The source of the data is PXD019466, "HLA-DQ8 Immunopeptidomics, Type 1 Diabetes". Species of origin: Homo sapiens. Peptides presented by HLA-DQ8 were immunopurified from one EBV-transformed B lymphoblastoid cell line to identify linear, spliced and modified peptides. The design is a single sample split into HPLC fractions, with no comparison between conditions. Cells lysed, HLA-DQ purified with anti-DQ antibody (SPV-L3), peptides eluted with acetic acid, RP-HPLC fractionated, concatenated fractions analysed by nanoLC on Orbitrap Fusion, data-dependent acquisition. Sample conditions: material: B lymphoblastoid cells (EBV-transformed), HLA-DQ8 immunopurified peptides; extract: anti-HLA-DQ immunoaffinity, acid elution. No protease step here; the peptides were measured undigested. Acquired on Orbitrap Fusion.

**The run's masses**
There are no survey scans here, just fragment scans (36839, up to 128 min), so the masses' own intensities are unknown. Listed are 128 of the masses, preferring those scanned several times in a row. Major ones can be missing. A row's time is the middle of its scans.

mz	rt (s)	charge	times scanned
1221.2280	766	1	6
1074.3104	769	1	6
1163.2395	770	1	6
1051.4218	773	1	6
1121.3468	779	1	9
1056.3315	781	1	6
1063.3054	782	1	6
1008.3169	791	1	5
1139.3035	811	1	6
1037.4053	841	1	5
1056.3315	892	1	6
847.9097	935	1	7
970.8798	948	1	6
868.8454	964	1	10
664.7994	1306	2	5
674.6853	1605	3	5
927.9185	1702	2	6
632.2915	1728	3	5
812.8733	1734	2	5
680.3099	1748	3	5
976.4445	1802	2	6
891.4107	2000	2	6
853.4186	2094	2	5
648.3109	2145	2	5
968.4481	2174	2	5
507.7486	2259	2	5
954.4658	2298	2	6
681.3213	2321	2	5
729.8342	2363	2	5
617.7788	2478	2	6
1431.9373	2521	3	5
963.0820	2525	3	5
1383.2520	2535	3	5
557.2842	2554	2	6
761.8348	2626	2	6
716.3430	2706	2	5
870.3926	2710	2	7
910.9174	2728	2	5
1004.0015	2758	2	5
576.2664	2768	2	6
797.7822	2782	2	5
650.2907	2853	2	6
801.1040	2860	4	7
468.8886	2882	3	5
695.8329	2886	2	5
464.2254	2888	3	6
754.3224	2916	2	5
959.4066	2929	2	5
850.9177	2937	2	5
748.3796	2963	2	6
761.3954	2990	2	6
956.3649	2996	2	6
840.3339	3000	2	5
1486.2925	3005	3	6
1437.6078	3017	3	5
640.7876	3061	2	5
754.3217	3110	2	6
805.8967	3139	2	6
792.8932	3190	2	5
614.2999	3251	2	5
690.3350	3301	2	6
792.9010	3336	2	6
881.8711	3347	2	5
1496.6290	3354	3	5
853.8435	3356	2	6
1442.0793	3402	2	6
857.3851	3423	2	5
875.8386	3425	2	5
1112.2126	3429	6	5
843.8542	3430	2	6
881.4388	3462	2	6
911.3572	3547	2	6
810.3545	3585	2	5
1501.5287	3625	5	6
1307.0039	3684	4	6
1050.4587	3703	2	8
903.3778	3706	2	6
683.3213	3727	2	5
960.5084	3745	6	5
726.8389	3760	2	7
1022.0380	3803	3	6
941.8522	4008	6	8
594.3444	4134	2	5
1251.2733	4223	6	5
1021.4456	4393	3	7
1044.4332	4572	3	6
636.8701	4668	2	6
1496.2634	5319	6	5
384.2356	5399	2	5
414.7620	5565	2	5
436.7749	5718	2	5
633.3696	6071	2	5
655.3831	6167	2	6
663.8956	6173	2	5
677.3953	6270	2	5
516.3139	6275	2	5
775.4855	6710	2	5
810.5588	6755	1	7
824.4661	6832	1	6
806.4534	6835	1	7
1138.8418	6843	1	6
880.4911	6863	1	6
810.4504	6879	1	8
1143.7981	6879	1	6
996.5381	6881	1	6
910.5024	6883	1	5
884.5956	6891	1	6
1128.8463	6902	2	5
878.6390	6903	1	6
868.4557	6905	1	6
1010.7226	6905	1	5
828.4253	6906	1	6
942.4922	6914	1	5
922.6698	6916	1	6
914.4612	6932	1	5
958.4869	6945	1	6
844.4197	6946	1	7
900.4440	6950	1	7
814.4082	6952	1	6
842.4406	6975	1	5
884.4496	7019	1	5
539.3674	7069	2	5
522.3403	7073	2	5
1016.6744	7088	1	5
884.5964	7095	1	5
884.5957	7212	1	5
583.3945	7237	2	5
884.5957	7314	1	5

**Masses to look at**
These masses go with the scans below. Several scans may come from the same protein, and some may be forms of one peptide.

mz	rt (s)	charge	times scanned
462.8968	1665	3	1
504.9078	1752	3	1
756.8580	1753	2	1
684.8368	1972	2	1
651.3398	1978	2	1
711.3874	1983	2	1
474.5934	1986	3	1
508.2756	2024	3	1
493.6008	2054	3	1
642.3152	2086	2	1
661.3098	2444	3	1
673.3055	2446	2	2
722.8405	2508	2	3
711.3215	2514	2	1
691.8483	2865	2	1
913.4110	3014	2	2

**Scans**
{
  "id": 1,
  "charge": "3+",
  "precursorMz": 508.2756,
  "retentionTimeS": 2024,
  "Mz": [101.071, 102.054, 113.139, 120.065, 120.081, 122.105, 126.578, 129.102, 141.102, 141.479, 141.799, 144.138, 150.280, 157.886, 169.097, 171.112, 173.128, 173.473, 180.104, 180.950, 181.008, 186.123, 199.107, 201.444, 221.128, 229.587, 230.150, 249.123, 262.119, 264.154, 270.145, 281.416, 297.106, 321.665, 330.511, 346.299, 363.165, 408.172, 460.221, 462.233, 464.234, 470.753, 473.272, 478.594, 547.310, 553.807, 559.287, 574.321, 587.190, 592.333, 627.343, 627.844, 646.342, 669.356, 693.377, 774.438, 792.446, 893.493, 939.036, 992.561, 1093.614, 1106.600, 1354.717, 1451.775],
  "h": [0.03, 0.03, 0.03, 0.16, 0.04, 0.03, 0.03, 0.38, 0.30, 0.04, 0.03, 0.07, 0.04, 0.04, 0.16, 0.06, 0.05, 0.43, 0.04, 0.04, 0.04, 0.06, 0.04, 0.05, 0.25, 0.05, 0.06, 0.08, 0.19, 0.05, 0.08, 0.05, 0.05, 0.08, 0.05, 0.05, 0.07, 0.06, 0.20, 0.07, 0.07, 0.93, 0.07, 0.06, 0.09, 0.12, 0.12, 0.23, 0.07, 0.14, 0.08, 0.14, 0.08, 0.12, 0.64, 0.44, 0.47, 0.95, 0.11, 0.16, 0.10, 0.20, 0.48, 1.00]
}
Fragment matches: 102.05: y1-H2O, 120.07: y1, 120.08: immonium F, 141.10: a2, 169.10: b2, 171.11: int(PT-CO), 199.11: int(PT), 221.13: int(TF-CO), 230.15: y2-H2O, 249.12: int(TF), 262.12: int(FN), 270.15: b3, 363.17: int(TFN), 460.22: int(PTFN), 462.23: int(TFNV), 464.23: y4, 473.27: int(KTDK), 553.81: y10++, 559.29: int(PTFNV), 574.32: y5-H2O, 592.33: y5, 627.34: y11++, 669.36: y12-NH3++, 693.38: y6, 774.44: y7-H2O, 792.45: y7, 893.49: y8, 992.56: y9, 1106.60: y10, 1354.72: y12, 1451.78: y13
Candidates, best first:
  APTFNVTVTKTDKT	99%
Source protein: Profilin-1 (PFN1, P07737)

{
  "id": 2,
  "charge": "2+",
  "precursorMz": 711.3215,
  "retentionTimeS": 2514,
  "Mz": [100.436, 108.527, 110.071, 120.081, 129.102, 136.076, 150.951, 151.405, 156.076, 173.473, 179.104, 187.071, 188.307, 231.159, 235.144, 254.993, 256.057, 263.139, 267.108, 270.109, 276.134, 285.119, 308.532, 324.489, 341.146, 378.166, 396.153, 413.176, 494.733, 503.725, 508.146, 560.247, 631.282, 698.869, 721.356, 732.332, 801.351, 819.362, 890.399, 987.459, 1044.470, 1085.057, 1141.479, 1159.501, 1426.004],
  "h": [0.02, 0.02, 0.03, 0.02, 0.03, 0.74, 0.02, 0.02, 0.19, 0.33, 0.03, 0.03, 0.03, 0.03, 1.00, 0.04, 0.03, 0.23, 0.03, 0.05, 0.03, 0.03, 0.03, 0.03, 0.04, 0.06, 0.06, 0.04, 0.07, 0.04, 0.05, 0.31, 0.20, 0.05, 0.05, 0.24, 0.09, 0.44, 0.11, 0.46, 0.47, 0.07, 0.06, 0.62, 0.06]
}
Fragment matches: 110.07: immonium H, 120.08: immonium F, 136.08: immonium Y, 156.08: y1, 235.14: a2, 263.14: b2, 267.11: y2-H2O, 270.11: int(DGP), 276.13: int(FQ), 285.12: y2, 341.15: int(DGPA), 378.17: b3, 396.15: y3-NH3, 413.18: y3, 560.25: y4, 631.28: y5, 732.33: y6, 801.35: y7-H2O, 819.36: y7, 890.40: y8, 987.46: y9, 1044.47: y10, 1159.50: y11
Candidates, best first:
  YVDGPASTAFQEH	99%
Source protein: Lanosterol synthase (LSS, P48449)

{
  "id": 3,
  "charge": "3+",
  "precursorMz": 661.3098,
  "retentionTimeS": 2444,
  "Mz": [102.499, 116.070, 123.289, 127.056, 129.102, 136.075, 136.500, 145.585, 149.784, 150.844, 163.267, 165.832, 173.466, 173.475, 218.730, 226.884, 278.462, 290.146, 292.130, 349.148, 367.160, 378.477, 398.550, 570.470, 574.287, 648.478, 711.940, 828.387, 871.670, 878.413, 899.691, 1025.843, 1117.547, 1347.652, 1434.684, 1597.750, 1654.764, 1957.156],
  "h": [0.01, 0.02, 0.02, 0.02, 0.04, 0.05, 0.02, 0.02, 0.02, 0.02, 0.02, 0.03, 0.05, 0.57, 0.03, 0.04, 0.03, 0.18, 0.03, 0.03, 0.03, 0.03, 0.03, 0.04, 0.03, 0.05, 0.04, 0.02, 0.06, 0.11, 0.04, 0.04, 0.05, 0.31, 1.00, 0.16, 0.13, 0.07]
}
Fragment matches: 136.08: immonium Y, 290.15: y2, 367.16: b4-H2O, 574.29: y10++, 878.41: y16++, 1347.65: y12, 1434.68: y13, 1597.75: y14, 1654.76: y15
Candidates, best first:
  EPTGYSAELSSEGIRDDR	90%
Source protein: Ezrin (EZR, P15311)

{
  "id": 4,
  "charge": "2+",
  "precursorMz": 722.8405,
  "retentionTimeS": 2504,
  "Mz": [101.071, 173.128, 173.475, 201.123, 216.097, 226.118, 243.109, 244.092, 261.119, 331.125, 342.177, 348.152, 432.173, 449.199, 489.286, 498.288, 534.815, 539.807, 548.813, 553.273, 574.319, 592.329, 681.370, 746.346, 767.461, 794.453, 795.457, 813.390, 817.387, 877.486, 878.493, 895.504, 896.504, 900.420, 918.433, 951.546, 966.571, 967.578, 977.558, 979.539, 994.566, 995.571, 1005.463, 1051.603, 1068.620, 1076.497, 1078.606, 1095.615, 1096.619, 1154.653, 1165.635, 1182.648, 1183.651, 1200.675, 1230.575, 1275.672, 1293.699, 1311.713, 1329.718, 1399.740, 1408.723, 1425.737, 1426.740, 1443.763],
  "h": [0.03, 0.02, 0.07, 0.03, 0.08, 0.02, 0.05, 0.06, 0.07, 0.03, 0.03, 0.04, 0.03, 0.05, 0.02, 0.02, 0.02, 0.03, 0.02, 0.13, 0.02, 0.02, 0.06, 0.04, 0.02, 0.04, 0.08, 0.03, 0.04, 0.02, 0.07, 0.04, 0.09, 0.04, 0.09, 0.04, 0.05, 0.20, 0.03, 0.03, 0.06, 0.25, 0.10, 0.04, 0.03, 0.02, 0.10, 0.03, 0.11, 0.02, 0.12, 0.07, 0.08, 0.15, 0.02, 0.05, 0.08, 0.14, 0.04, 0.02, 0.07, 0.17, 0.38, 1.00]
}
Fragment matches: 101.07: immonium Q, 342.18: y3, 746.35: y6, 817.39: y7, 900.42: y8-H2O, 918.43: y8, 1005.46: y9, 1076.50: y10, 1230.58: y12
Candidates, best first:
  VDGPASTAFQEHVS	90%
Source protein: Lanosterol synthase (LSS, P48449)

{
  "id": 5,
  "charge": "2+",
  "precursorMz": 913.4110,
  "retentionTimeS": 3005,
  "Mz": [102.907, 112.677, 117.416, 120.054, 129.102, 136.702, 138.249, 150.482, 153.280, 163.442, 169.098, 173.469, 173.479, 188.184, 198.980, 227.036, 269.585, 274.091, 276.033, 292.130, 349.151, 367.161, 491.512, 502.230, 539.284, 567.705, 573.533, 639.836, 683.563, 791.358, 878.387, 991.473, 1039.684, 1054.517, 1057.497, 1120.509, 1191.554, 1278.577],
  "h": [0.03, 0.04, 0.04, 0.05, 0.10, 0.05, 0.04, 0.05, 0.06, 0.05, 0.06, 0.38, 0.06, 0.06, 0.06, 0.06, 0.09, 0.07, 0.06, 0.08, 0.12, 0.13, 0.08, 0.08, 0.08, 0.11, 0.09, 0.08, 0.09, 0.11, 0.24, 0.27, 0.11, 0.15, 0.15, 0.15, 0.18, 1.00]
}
Fragment matches: 367.16: b4-H2O, 791.36: y7, 878.39: y8, 991.47: y9, 1120.51: y10, 1191.55: y11, 1278.58: y12
Candidates, best first:
  EPTGYSAELSSEGIRDD	90%
Source protein: Ezrin (EZR, P15311)

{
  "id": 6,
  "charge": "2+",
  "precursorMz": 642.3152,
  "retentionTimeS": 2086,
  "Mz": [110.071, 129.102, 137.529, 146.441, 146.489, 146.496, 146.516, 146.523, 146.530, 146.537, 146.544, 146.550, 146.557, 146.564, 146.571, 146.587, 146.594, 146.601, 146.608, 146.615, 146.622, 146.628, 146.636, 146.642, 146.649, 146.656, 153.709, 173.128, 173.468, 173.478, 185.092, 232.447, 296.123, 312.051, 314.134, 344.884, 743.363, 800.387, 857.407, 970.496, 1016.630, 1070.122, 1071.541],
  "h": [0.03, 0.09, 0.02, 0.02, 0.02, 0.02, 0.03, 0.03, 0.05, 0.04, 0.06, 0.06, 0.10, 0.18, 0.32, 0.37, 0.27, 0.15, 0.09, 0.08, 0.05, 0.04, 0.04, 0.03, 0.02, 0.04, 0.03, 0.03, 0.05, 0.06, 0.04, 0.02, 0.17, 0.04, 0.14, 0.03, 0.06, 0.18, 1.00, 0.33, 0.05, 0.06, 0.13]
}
Fragment matches: 185.09: a2, 296.12: b3-H2O, 314.13: b3, 743.36: y7, 800.39: y8, 857.41: y9, 970.50: y10, 1071.54: y11
Candidates, best first:
  DPTLGGPARAAEE	90%
Source protein: Signaling threshold-regulating transmembrane adapter 1 (SIT1, Q9Y3P8)

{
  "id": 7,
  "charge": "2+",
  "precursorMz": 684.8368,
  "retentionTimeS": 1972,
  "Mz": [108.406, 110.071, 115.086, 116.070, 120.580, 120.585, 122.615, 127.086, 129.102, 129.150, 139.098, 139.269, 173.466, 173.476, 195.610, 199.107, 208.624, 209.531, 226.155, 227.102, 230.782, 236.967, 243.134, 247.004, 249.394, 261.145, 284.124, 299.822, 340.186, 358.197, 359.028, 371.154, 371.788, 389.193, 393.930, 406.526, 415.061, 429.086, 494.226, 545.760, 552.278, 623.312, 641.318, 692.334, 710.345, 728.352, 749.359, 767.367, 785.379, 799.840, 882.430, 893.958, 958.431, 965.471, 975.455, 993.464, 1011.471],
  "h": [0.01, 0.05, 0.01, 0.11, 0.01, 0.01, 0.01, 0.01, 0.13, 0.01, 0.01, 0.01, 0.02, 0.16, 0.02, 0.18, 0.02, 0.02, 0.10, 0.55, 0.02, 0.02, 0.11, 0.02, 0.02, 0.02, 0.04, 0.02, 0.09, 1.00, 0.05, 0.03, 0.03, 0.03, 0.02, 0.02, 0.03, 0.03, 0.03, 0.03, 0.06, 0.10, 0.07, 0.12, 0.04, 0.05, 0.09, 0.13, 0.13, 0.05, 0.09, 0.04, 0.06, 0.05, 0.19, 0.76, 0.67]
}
Fragment matches: 199.11: a2, 226.16: int(PK), 227.10: b2, 243.13: y2-H2O, 261.15: y2, 284.12: int(GPE), 340.19: y3-H2O, 358.20: y3, 371.15: int(SGPE), 545.76: b11-H2O++, 552.28: b5-H2O, 623.31: b6-H2O, 641.32: b6, 710.35: b7-H2O, 728.35: b7, 767.37: b8-H2O, 785.38: b8, 882.43: b9, 993.46: b10-H2O, 1011.47: b10
Candidates, best first:
  EPKSQASGPEPEL	99%
Source protein: Signaling threshold-regulating transmembrane adapter 1 (SIT1, Q9Y3P8)

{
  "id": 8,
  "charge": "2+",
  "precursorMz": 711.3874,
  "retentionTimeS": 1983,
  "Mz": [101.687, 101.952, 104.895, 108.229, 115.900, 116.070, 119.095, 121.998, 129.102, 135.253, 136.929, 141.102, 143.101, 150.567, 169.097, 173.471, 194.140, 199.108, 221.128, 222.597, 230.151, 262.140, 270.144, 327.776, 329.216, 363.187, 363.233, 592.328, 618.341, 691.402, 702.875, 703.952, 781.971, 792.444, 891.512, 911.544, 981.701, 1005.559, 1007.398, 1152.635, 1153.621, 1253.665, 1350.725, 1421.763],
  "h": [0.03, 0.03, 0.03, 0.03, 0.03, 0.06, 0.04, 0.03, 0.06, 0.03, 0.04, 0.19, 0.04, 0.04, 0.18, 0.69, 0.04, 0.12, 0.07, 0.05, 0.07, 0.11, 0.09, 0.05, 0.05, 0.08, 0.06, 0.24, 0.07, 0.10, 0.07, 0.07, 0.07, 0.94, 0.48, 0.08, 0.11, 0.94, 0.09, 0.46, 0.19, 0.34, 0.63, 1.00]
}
Compared with scan 1, this peptide measures about 101.04 Da lighter. Recurring here: scan 1's b2 and b3. Shifted by that mass: scan 1's y4 to 363.19 (y3 here), y6 to 592.33 (y5 here), y7 to 691.40 (y6 here), y8 to 792.44 (y7 here), y9 to 891.51 (y8 here).
Fragment matches: 129.10: y1-H2O, 141.10: a2, 169.10: b2, 199.11: int(PT), 230.15: int(TK), 262.14: y2, 270.14: b3, 329.22: int(VTK), 363.19: y3, 592.33: y5, 618.34: y11-H2O++, 691.40: y6, 702.88: prec-NH3++, 792.44: y7, 891.51: y8, 1005.56: y9, 1152.64: y10, 1253.67: y11, 1350.73: y12, 1421.76: prec
Candidates, best first:
  APTFNVTVTKTDK	99%
Source protein: Profilin-1 (PFN1, P07737)

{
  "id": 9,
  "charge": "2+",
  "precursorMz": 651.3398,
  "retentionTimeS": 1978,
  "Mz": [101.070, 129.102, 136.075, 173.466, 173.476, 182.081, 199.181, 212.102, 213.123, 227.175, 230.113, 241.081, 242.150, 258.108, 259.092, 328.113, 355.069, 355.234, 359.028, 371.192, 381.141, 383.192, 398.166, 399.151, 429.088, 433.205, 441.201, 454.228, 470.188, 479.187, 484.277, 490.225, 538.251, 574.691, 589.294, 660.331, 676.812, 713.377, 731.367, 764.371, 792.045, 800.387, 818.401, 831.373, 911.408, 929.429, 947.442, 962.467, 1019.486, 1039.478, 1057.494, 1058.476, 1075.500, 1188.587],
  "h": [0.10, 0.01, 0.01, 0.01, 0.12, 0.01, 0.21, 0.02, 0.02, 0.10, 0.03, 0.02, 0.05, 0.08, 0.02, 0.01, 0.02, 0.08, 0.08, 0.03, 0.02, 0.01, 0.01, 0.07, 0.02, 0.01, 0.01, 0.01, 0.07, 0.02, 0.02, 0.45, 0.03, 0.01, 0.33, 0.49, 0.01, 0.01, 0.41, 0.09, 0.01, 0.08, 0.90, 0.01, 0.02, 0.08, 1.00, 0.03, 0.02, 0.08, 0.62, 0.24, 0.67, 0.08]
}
Fragment matches: 101.07: immonium Q, 199.18: a2, 212.10: int(SAA-H2O), 227.18: b2, 230.11: int(SAA), 242.15: int(LQ), 258.11: int(QE), 259.09: y2-H2O, 355.23: b3, 371.19: int(LQE), 433.21: y3, 484.28: b4, 490.23: y4, 538.25: y10++, 589.29: y5, 660.33: y6, 713.38: b7, 731.37: y7, 800.39: y8-H2O, 818.40: y8, 929.43: y9-H2O, 947.44: y9, 1057.49: y10-H2O, 1058.48: y10-NH3, 1075.50: y10, 1188.59: y11
Candidates, best first:
  LLQESAAVGREE	99%
Source protein: Syntaxin-10 (STX10, O60499)

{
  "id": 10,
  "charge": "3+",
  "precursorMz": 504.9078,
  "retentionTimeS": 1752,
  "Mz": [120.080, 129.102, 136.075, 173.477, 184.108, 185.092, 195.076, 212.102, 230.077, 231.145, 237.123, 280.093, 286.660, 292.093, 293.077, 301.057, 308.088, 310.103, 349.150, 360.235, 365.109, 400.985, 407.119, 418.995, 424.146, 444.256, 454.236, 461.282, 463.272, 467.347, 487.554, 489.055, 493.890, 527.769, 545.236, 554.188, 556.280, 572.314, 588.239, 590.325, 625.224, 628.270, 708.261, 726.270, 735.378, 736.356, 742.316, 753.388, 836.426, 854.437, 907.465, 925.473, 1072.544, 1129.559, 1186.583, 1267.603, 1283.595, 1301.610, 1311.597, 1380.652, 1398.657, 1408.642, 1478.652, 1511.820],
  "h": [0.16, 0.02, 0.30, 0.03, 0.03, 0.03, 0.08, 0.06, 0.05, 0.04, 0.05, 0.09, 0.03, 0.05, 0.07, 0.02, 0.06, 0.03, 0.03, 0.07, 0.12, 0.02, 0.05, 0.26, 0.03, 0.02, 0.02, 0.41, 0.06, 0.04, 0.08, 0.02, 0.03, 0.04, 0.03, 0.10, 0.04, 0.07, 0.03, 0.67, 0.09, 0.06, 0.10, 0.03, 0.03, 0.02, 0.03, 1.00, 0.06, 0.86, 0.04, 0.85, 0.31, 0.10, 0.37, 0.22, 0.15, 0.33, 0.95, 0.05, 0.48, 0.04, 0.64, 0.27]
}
Fragment matches: 120.08: immonium F, 136.08: immonium Y, 184.11: a2, 195.08: b2-NH3, 212.10: b2, 230.08: int(DGG), 231.15: y4++, 286.66: y5-H2O++, 310.10: b3-NH3, 360.24: y3, 424.15: b5-NH3, 444.26: y4-NH3, 454.24: y8-H2O++, 461.28: y4, 527.77: y9-H2O++, 545.24: int(PDGGFA), 556.28: y10-H2O++, 572.31: y5-H2O, 588.24: b6, 590.33: y5, 735.38: y6-H2O, 736.36: y6-NH3, 742.32: b8-H2O, 753.39: y6, 836.43: y7-H2O, 854.44: y7, 907.47: y8-H2O, 925.47: y8, 1072.54: y9, 1129.56: y10, 1186.58: y11, 1283.60: y12-H2O, 1301.61: y12, 1380.65: y13-H2O, 1398.66: y13
Candidates, best first:
  NPDGGFATYETKRG	99%
Source protein: Lanosterol synthase (LSS, P48449)

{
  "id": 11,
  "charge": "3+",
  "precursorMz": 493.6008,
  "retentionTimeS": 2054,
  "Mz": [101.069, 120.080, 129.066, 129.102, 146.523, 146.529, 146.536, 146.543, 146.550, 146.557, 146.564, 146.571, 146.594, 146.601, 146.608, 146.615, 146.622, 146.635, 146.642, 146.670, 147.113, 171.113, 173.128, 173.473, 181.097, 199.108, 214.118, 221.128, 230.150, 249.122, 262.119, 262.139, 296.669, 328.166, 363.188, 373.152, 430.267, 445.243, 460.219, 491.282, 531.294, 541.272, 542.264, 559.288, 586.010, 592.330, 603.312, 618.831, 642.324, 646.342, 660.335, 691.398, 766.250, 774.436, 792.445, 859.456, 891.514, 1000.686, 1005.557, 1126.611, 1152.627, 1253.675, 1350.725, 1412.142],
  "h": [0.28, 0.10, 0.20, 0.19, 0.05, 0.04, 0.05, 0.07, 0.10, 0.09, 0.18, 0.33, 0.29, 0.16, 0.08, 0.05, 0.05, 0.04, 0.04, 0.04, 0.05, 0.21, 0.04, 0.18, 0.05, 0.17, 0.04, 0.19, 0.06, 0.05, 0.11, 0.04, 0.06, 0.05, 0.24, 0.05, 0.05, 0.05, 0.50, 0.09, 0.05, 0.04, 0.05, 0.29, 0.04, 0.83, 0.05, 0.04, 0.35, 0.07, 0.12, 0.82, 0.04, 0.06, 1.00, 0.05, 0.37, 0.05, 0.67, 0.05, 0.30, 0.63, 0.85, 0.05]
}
Against scan 8, the neutral mass is about 57.02 Da heavier. Shared peaks include scan 8's y5, y6, y7, y8, y9, y10, y11 and y12.
Fragment matches: 120.08: immonium F, 129.07: b2, 129.10: y1-H2O, 147.11: y1, 171.11: int(PT-CO), 181.10: int(PT-H2O), 199.11: int(PT), 214.12: int(NV), 221.13: int(TF-CO), 230.15: int(TK), 249.12: int(TF), 262.12: int(FN), 262.14: y2, 296.67: y5++, 363.19: y3, 430.27: int(TVTK), 460.22: int(PTFN), 491.28: y4, 559.29: int(PTFNV), 592.33: y5, 618.83: y11-NH3++, 660.34: int(PTFNVT), 691.40: y6, 774.44: y7-H2O, 792.45: y7, 891.51: y8, 1005.56: y9, 1152.63: y10, 1253.68: y11, 1350.73: y12
Candidates, best first:
  GAPTFNVTVTKTDK	99%
Source protein: Profilin-1 (PFN1, P07737)

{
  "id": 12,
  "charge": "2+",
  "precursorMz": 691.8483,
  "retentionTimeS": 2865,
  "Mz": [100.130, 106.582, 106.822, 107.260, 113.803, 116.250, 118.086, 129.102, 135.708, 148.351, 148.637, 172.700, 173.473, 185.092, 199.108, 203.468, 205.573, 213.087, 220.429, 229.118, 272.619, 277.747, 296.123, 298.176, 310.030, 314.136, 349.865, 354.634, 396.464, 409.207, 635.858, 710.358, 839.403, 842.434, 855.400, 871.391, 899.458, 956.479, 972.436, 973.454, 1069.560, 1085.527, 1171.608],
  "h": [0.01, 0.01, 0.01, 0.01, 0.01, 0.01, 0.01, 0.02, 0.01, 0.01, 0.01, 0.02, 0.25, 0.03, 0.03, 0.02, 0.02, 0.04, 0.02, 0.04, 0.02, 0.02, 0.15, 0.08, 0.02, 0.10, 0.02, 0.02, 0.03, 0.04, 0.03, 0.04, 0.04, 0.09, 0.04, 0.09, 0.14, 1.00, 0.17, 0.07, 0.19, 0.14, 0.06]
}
Compared with scan 6, this peptide measures about 99.07 Da heavier. Recurring here: that scan's b3. Shifted by that mass: that scan's y7 to 842.43 (y8 here), y8 to 899.46 (y9 here), y9 to 956.48 (y10 here), y10 to 1069.56 (y11 here).
Fragment matches: 118.09: y1, 185.09: a2, 199.11: int(PT), 213.09: b2, 229.12: y2-H2O, 296.12: b3-H2O, 314.14: b3, 409.21: b4-H2O, 842.43: y8, 899.46: y9, 956.48: y10, 1069.56: y11
Candidates, best first:
  DPTLGGPARAAEEV	90%
Source protein: Signaling threshold-regulating transmembrane adapter 1 (SIT1, Q9Y3P8)

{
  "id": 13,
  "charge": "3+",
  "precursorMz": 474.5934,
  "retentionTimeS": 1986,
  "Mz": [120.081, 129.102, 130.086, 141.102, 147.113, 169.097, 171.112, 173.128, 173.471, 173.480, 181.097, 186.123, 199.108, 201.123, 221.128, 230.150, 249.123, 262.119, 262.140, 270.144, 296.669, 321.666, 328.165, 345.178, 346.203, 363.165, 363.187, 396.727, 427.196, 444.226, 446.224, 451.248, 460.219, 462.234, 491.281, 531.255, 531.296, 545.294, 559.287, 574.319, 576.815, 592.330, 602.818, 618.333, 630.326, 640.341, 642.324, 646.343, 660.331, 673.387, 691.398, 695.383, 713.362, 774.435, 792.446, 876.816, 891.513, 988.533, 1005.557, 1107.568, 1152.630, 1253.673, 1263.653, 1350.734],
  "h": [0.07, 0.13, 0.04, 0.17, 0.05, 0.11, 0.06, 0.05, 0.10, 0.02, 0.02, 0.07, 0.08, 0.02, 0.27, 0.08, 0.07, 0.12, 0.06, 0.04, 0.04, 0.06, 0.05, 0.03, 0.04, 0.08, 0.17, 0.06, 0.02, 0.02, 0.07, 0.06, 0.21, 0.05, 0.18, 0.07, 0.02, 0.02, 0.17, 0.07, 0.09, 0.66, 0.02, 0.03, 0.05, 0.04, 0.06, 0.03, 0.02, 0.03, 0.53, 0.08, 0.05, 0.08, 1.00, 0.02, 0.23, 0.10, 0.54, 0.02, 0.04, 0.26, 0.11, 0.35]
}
Same neutral mass as scan 8, at another charge and at about the same time. Recurring here: that scan's y5, y6, y7, y8, y9, y10, y11 and y12.
Fragment matches: 120.08: immonium F, 129.10: y1-H2O, 130.09: y1-NH3, 141.10: a2, 147.11: y1, 169.10: b2, 171.11: int(PT-CO), 173.13: int(VT-CO), 181.10: int(PT-H2O), 199.11: int(PT), 201.12: int(VT), 221.13: int(TF-CO), 230.15: int(TK), 249.12: int(TF), 262.12: int(FN), 262.14: y2, 270.14: b3, 296.67: y5++, 345.18: y3-H2O, 346.20: y6++, 363.17: int(TFN), 363.19: y3, 396.73: y7++, 446.22: int(TKTD), 460.22: int(PTFN), 462.23: int(TFNV), 491.28: y4, 531.26: b5, 559.29: int(PTFNV), 574.32: y5-H2O, 576.82: y10++, 592.33: y5, 618.33: y11-H2O++, 630.33: b6, 660.33: int(PTFNVT), 673.39: y6-H2O, 691.40: y6, 713.36: b7-H2O, 774.44: y7-H2O, 792.45: y7, 891.51: y8, 988.53: y9-NH3, 1005.56: y9, 1152.63: y10, 1253.67: y11, 1350.73: y12
Candidates, best first:
  APTFNVTVTKTDK	99%
Source protein: Profilin-1 (PFN1, P07737)

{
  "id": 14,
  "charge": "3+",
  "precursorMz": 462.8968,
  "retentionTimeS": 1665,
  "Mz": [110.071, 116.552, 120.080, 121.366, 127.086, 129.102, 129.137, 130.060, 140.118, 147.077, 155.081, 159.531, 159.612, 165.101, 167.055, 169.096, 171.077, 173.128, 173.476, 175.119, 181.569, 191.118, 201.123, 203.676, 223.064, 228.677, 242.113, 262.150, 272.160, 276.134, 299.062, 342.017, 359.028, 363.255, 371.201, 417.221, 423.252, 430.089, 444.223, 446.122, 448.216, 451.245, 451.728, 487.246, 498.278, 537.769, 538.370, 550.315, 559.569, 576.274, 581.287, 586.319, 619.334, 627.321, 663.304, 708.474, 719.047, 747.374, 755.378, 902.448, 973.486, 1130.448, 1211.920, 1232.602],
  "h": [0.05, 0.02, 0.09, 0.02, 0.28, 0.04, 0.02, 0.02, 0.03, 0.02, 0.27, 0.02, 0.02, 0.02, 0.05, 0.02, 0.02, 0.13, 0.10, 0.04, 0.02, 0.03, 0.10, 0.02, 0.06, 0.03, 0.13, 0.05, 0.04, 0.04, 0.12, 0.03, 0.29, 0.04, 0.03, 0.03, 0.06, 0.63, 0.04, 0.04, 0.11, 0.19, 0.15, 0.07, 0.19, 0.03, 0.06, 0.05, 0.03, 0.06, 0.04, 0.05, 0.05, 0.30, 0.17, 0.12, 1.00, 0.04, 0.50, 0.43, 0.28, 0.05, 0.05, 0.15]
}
Fragment matches: 110.07: immonium H, 120.08: immonium F, 127.09: a2, 155.08: b2, 169.10: int(PA), 175.12: y1, 262.15: y2, 276.13: int(FQ), 448.22: int(TAFQ), 451.73: y7++, 487.25: y8++, 498.28: y4, 537.77: y9++, 581.29: y10++, 627.32: y5, 755.38: y6, 902.45: y7, 973.49: y8, 1232.60: y11
Candidates, best first:
  GPASTAFQEHVSR	99%
Source protein: Lanosterol synthase (LSS, P48449)

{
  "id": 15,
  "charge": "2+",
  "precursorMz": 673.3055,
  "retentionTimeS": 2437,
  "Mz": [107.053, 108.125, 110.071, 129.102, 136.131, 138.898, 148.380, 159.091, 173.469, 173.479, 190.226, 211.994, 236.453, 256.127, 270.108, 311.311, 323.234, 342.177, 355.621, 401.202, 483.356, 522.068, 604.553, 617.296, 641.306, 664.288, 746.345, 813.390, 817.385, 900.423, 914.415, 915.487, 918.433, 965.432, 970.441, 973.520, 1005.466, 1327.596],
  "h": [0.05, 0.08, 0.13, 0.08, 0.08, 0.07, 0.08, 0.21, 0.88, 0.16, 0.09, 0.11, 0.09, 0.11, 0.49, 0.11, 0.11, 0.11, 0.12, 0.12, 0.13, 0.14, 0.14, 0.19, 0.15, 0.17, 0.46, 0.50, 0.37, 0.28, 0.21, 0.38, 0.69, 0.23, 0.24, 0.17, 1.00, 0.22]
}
Relative to scan 4, this peptide measures about 99.07 Da lighter. The peaks in common include that scan's y3, y6, y7, y8 and y9.
Fragment matches: 110.07: immonium H, 256.13: int(PAS), 270.11: b3, 342.18: y3, 746.35: y6, 817.39: y7, 900.42: y8-H2O, 918.43: y8, 1005.47: y9
Candidates, best first:
  DGPASTAFQEHVS	99%
Source protein: Lanosterol synthase (LSS, P48449)

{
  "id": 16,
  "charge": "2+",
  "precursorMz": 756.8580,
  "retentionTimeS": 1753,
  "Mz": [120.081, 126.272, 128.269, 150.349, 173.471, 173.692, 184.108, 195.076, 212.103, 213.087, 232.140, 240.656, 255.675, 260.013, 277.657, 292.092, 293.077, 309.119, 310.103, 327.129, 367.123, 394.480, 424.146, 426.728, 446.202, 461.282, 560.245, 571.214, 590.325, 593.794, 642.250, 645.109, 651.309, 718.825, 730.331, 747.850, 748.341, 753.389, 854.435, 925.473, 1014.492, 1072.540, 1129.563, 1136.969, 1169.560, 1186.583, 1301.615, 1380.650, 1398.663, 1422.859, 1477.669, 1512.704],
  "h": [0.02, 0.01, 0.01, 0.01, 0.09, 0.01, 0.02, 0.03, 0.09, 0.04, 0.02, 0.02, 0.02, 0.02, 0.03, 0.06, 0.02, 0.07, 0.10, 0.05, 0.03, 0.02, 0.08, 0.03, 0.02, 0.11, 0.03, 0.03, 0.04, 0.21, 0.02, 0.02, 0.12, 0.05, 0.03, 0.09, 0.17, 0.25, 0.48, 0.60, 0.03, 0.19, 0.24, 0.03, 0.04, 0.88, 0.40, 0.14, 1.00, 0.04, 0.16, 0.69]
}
The same neutral mass as scan 10, at another charge and at about the same time. Recurring here: that scan's y6, y7, y8, y9, y10, y11, y12 and y13.
Fragment matches: 120.08: immonium F, 184.11: a2, 195.08: b2-NH3, 212.10: b2, 213.09: int(PD), 232.14: y2, 309.12: b3-H2O, 310.10: b3-NH3, 327.13: b3, 367.12: b4-NH3, 424.15: b5-NH3, 461.28: y4, 571.21: b6-NH3, 590.33: y5, 593.79: y11++, 642.25: b7-NH3, 651.31: y12++, 747.85: prec-H2O++, 748.34: prec-NH3++, 753.39: y6, 854.44: y7, 925.47: y8, 1072.54: y9, 1129.56: y10, 1169.56: y11-NH3, 1186.58: y11, 1301.62: y12, 1380.65: y13-H2O, 1398.66: y13, 1512.70: prec
Candidates, best first:
  NPDGGFATYETKRG	99%
Source protein: Lanosterol synthase (LSS, P48449)

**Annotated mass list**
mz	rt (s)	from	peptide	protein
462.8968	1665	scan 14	GPASTAFQEHVSR	LSS
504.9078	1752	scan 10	NPDGGFATYETKRG	LSS
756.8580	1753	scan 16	NPDGGFATYETKRG	LSS
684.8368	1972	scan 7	EPKSQASGPEPEL	SIT1
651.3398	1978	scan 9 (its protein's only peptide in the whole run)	LLQESAAVGREE	STX10 (rests on one peptide)
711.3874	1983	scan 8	APTFNVTVTKTDK	PFN1
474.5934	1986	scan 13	APTFNVTVTKTDK	PFN1
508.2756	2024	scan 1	APTFNVTVTKTDKT	PFN1
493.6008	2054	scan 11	GAPTFNVTVTKTDK	PFN1
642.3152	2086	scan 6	DPTLGGPARAAEE	SIT1
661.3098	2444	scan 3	EPTGYSAELSSEGIRDDR	EZR
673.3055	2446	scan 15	DGPASTAFQEHVS	LSS
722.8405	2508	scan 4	VDGPASTAFQEHVS	LSS
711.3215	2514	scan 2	YVDGPASTAFQEH	LSS
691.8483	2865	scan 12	DPTLGGPARAAEEV	SIT1
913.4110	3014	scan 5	EPTGYSAELSSEGIRDD	EZR

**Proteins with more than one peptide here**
- Scans 1, 8, 11 and 13: 3 peptides of Profilin-1 (PFN1, P07737). These scans cover residues 95-109 of its 140 residues.
- Scans 2, 4, 10, 14, 15 and 16: 5 peptides of Lanosterol synthase (LSS, P48449). These scans cover residues 349-364 and 495-508 of its 732 residues.
- Scans 3 and 5: 2 peptides of Ezrin (EZR, P15311). These scans cover residues 495-512 of its 586 residues.
- Scans 6, 7 and 12: 3 peptides of Signaling threshold-regulating transmembrane adapter 1 (SIT1, Q9Y3P8). These scans cover residues 111-124 and 156-168 of its 196 residues.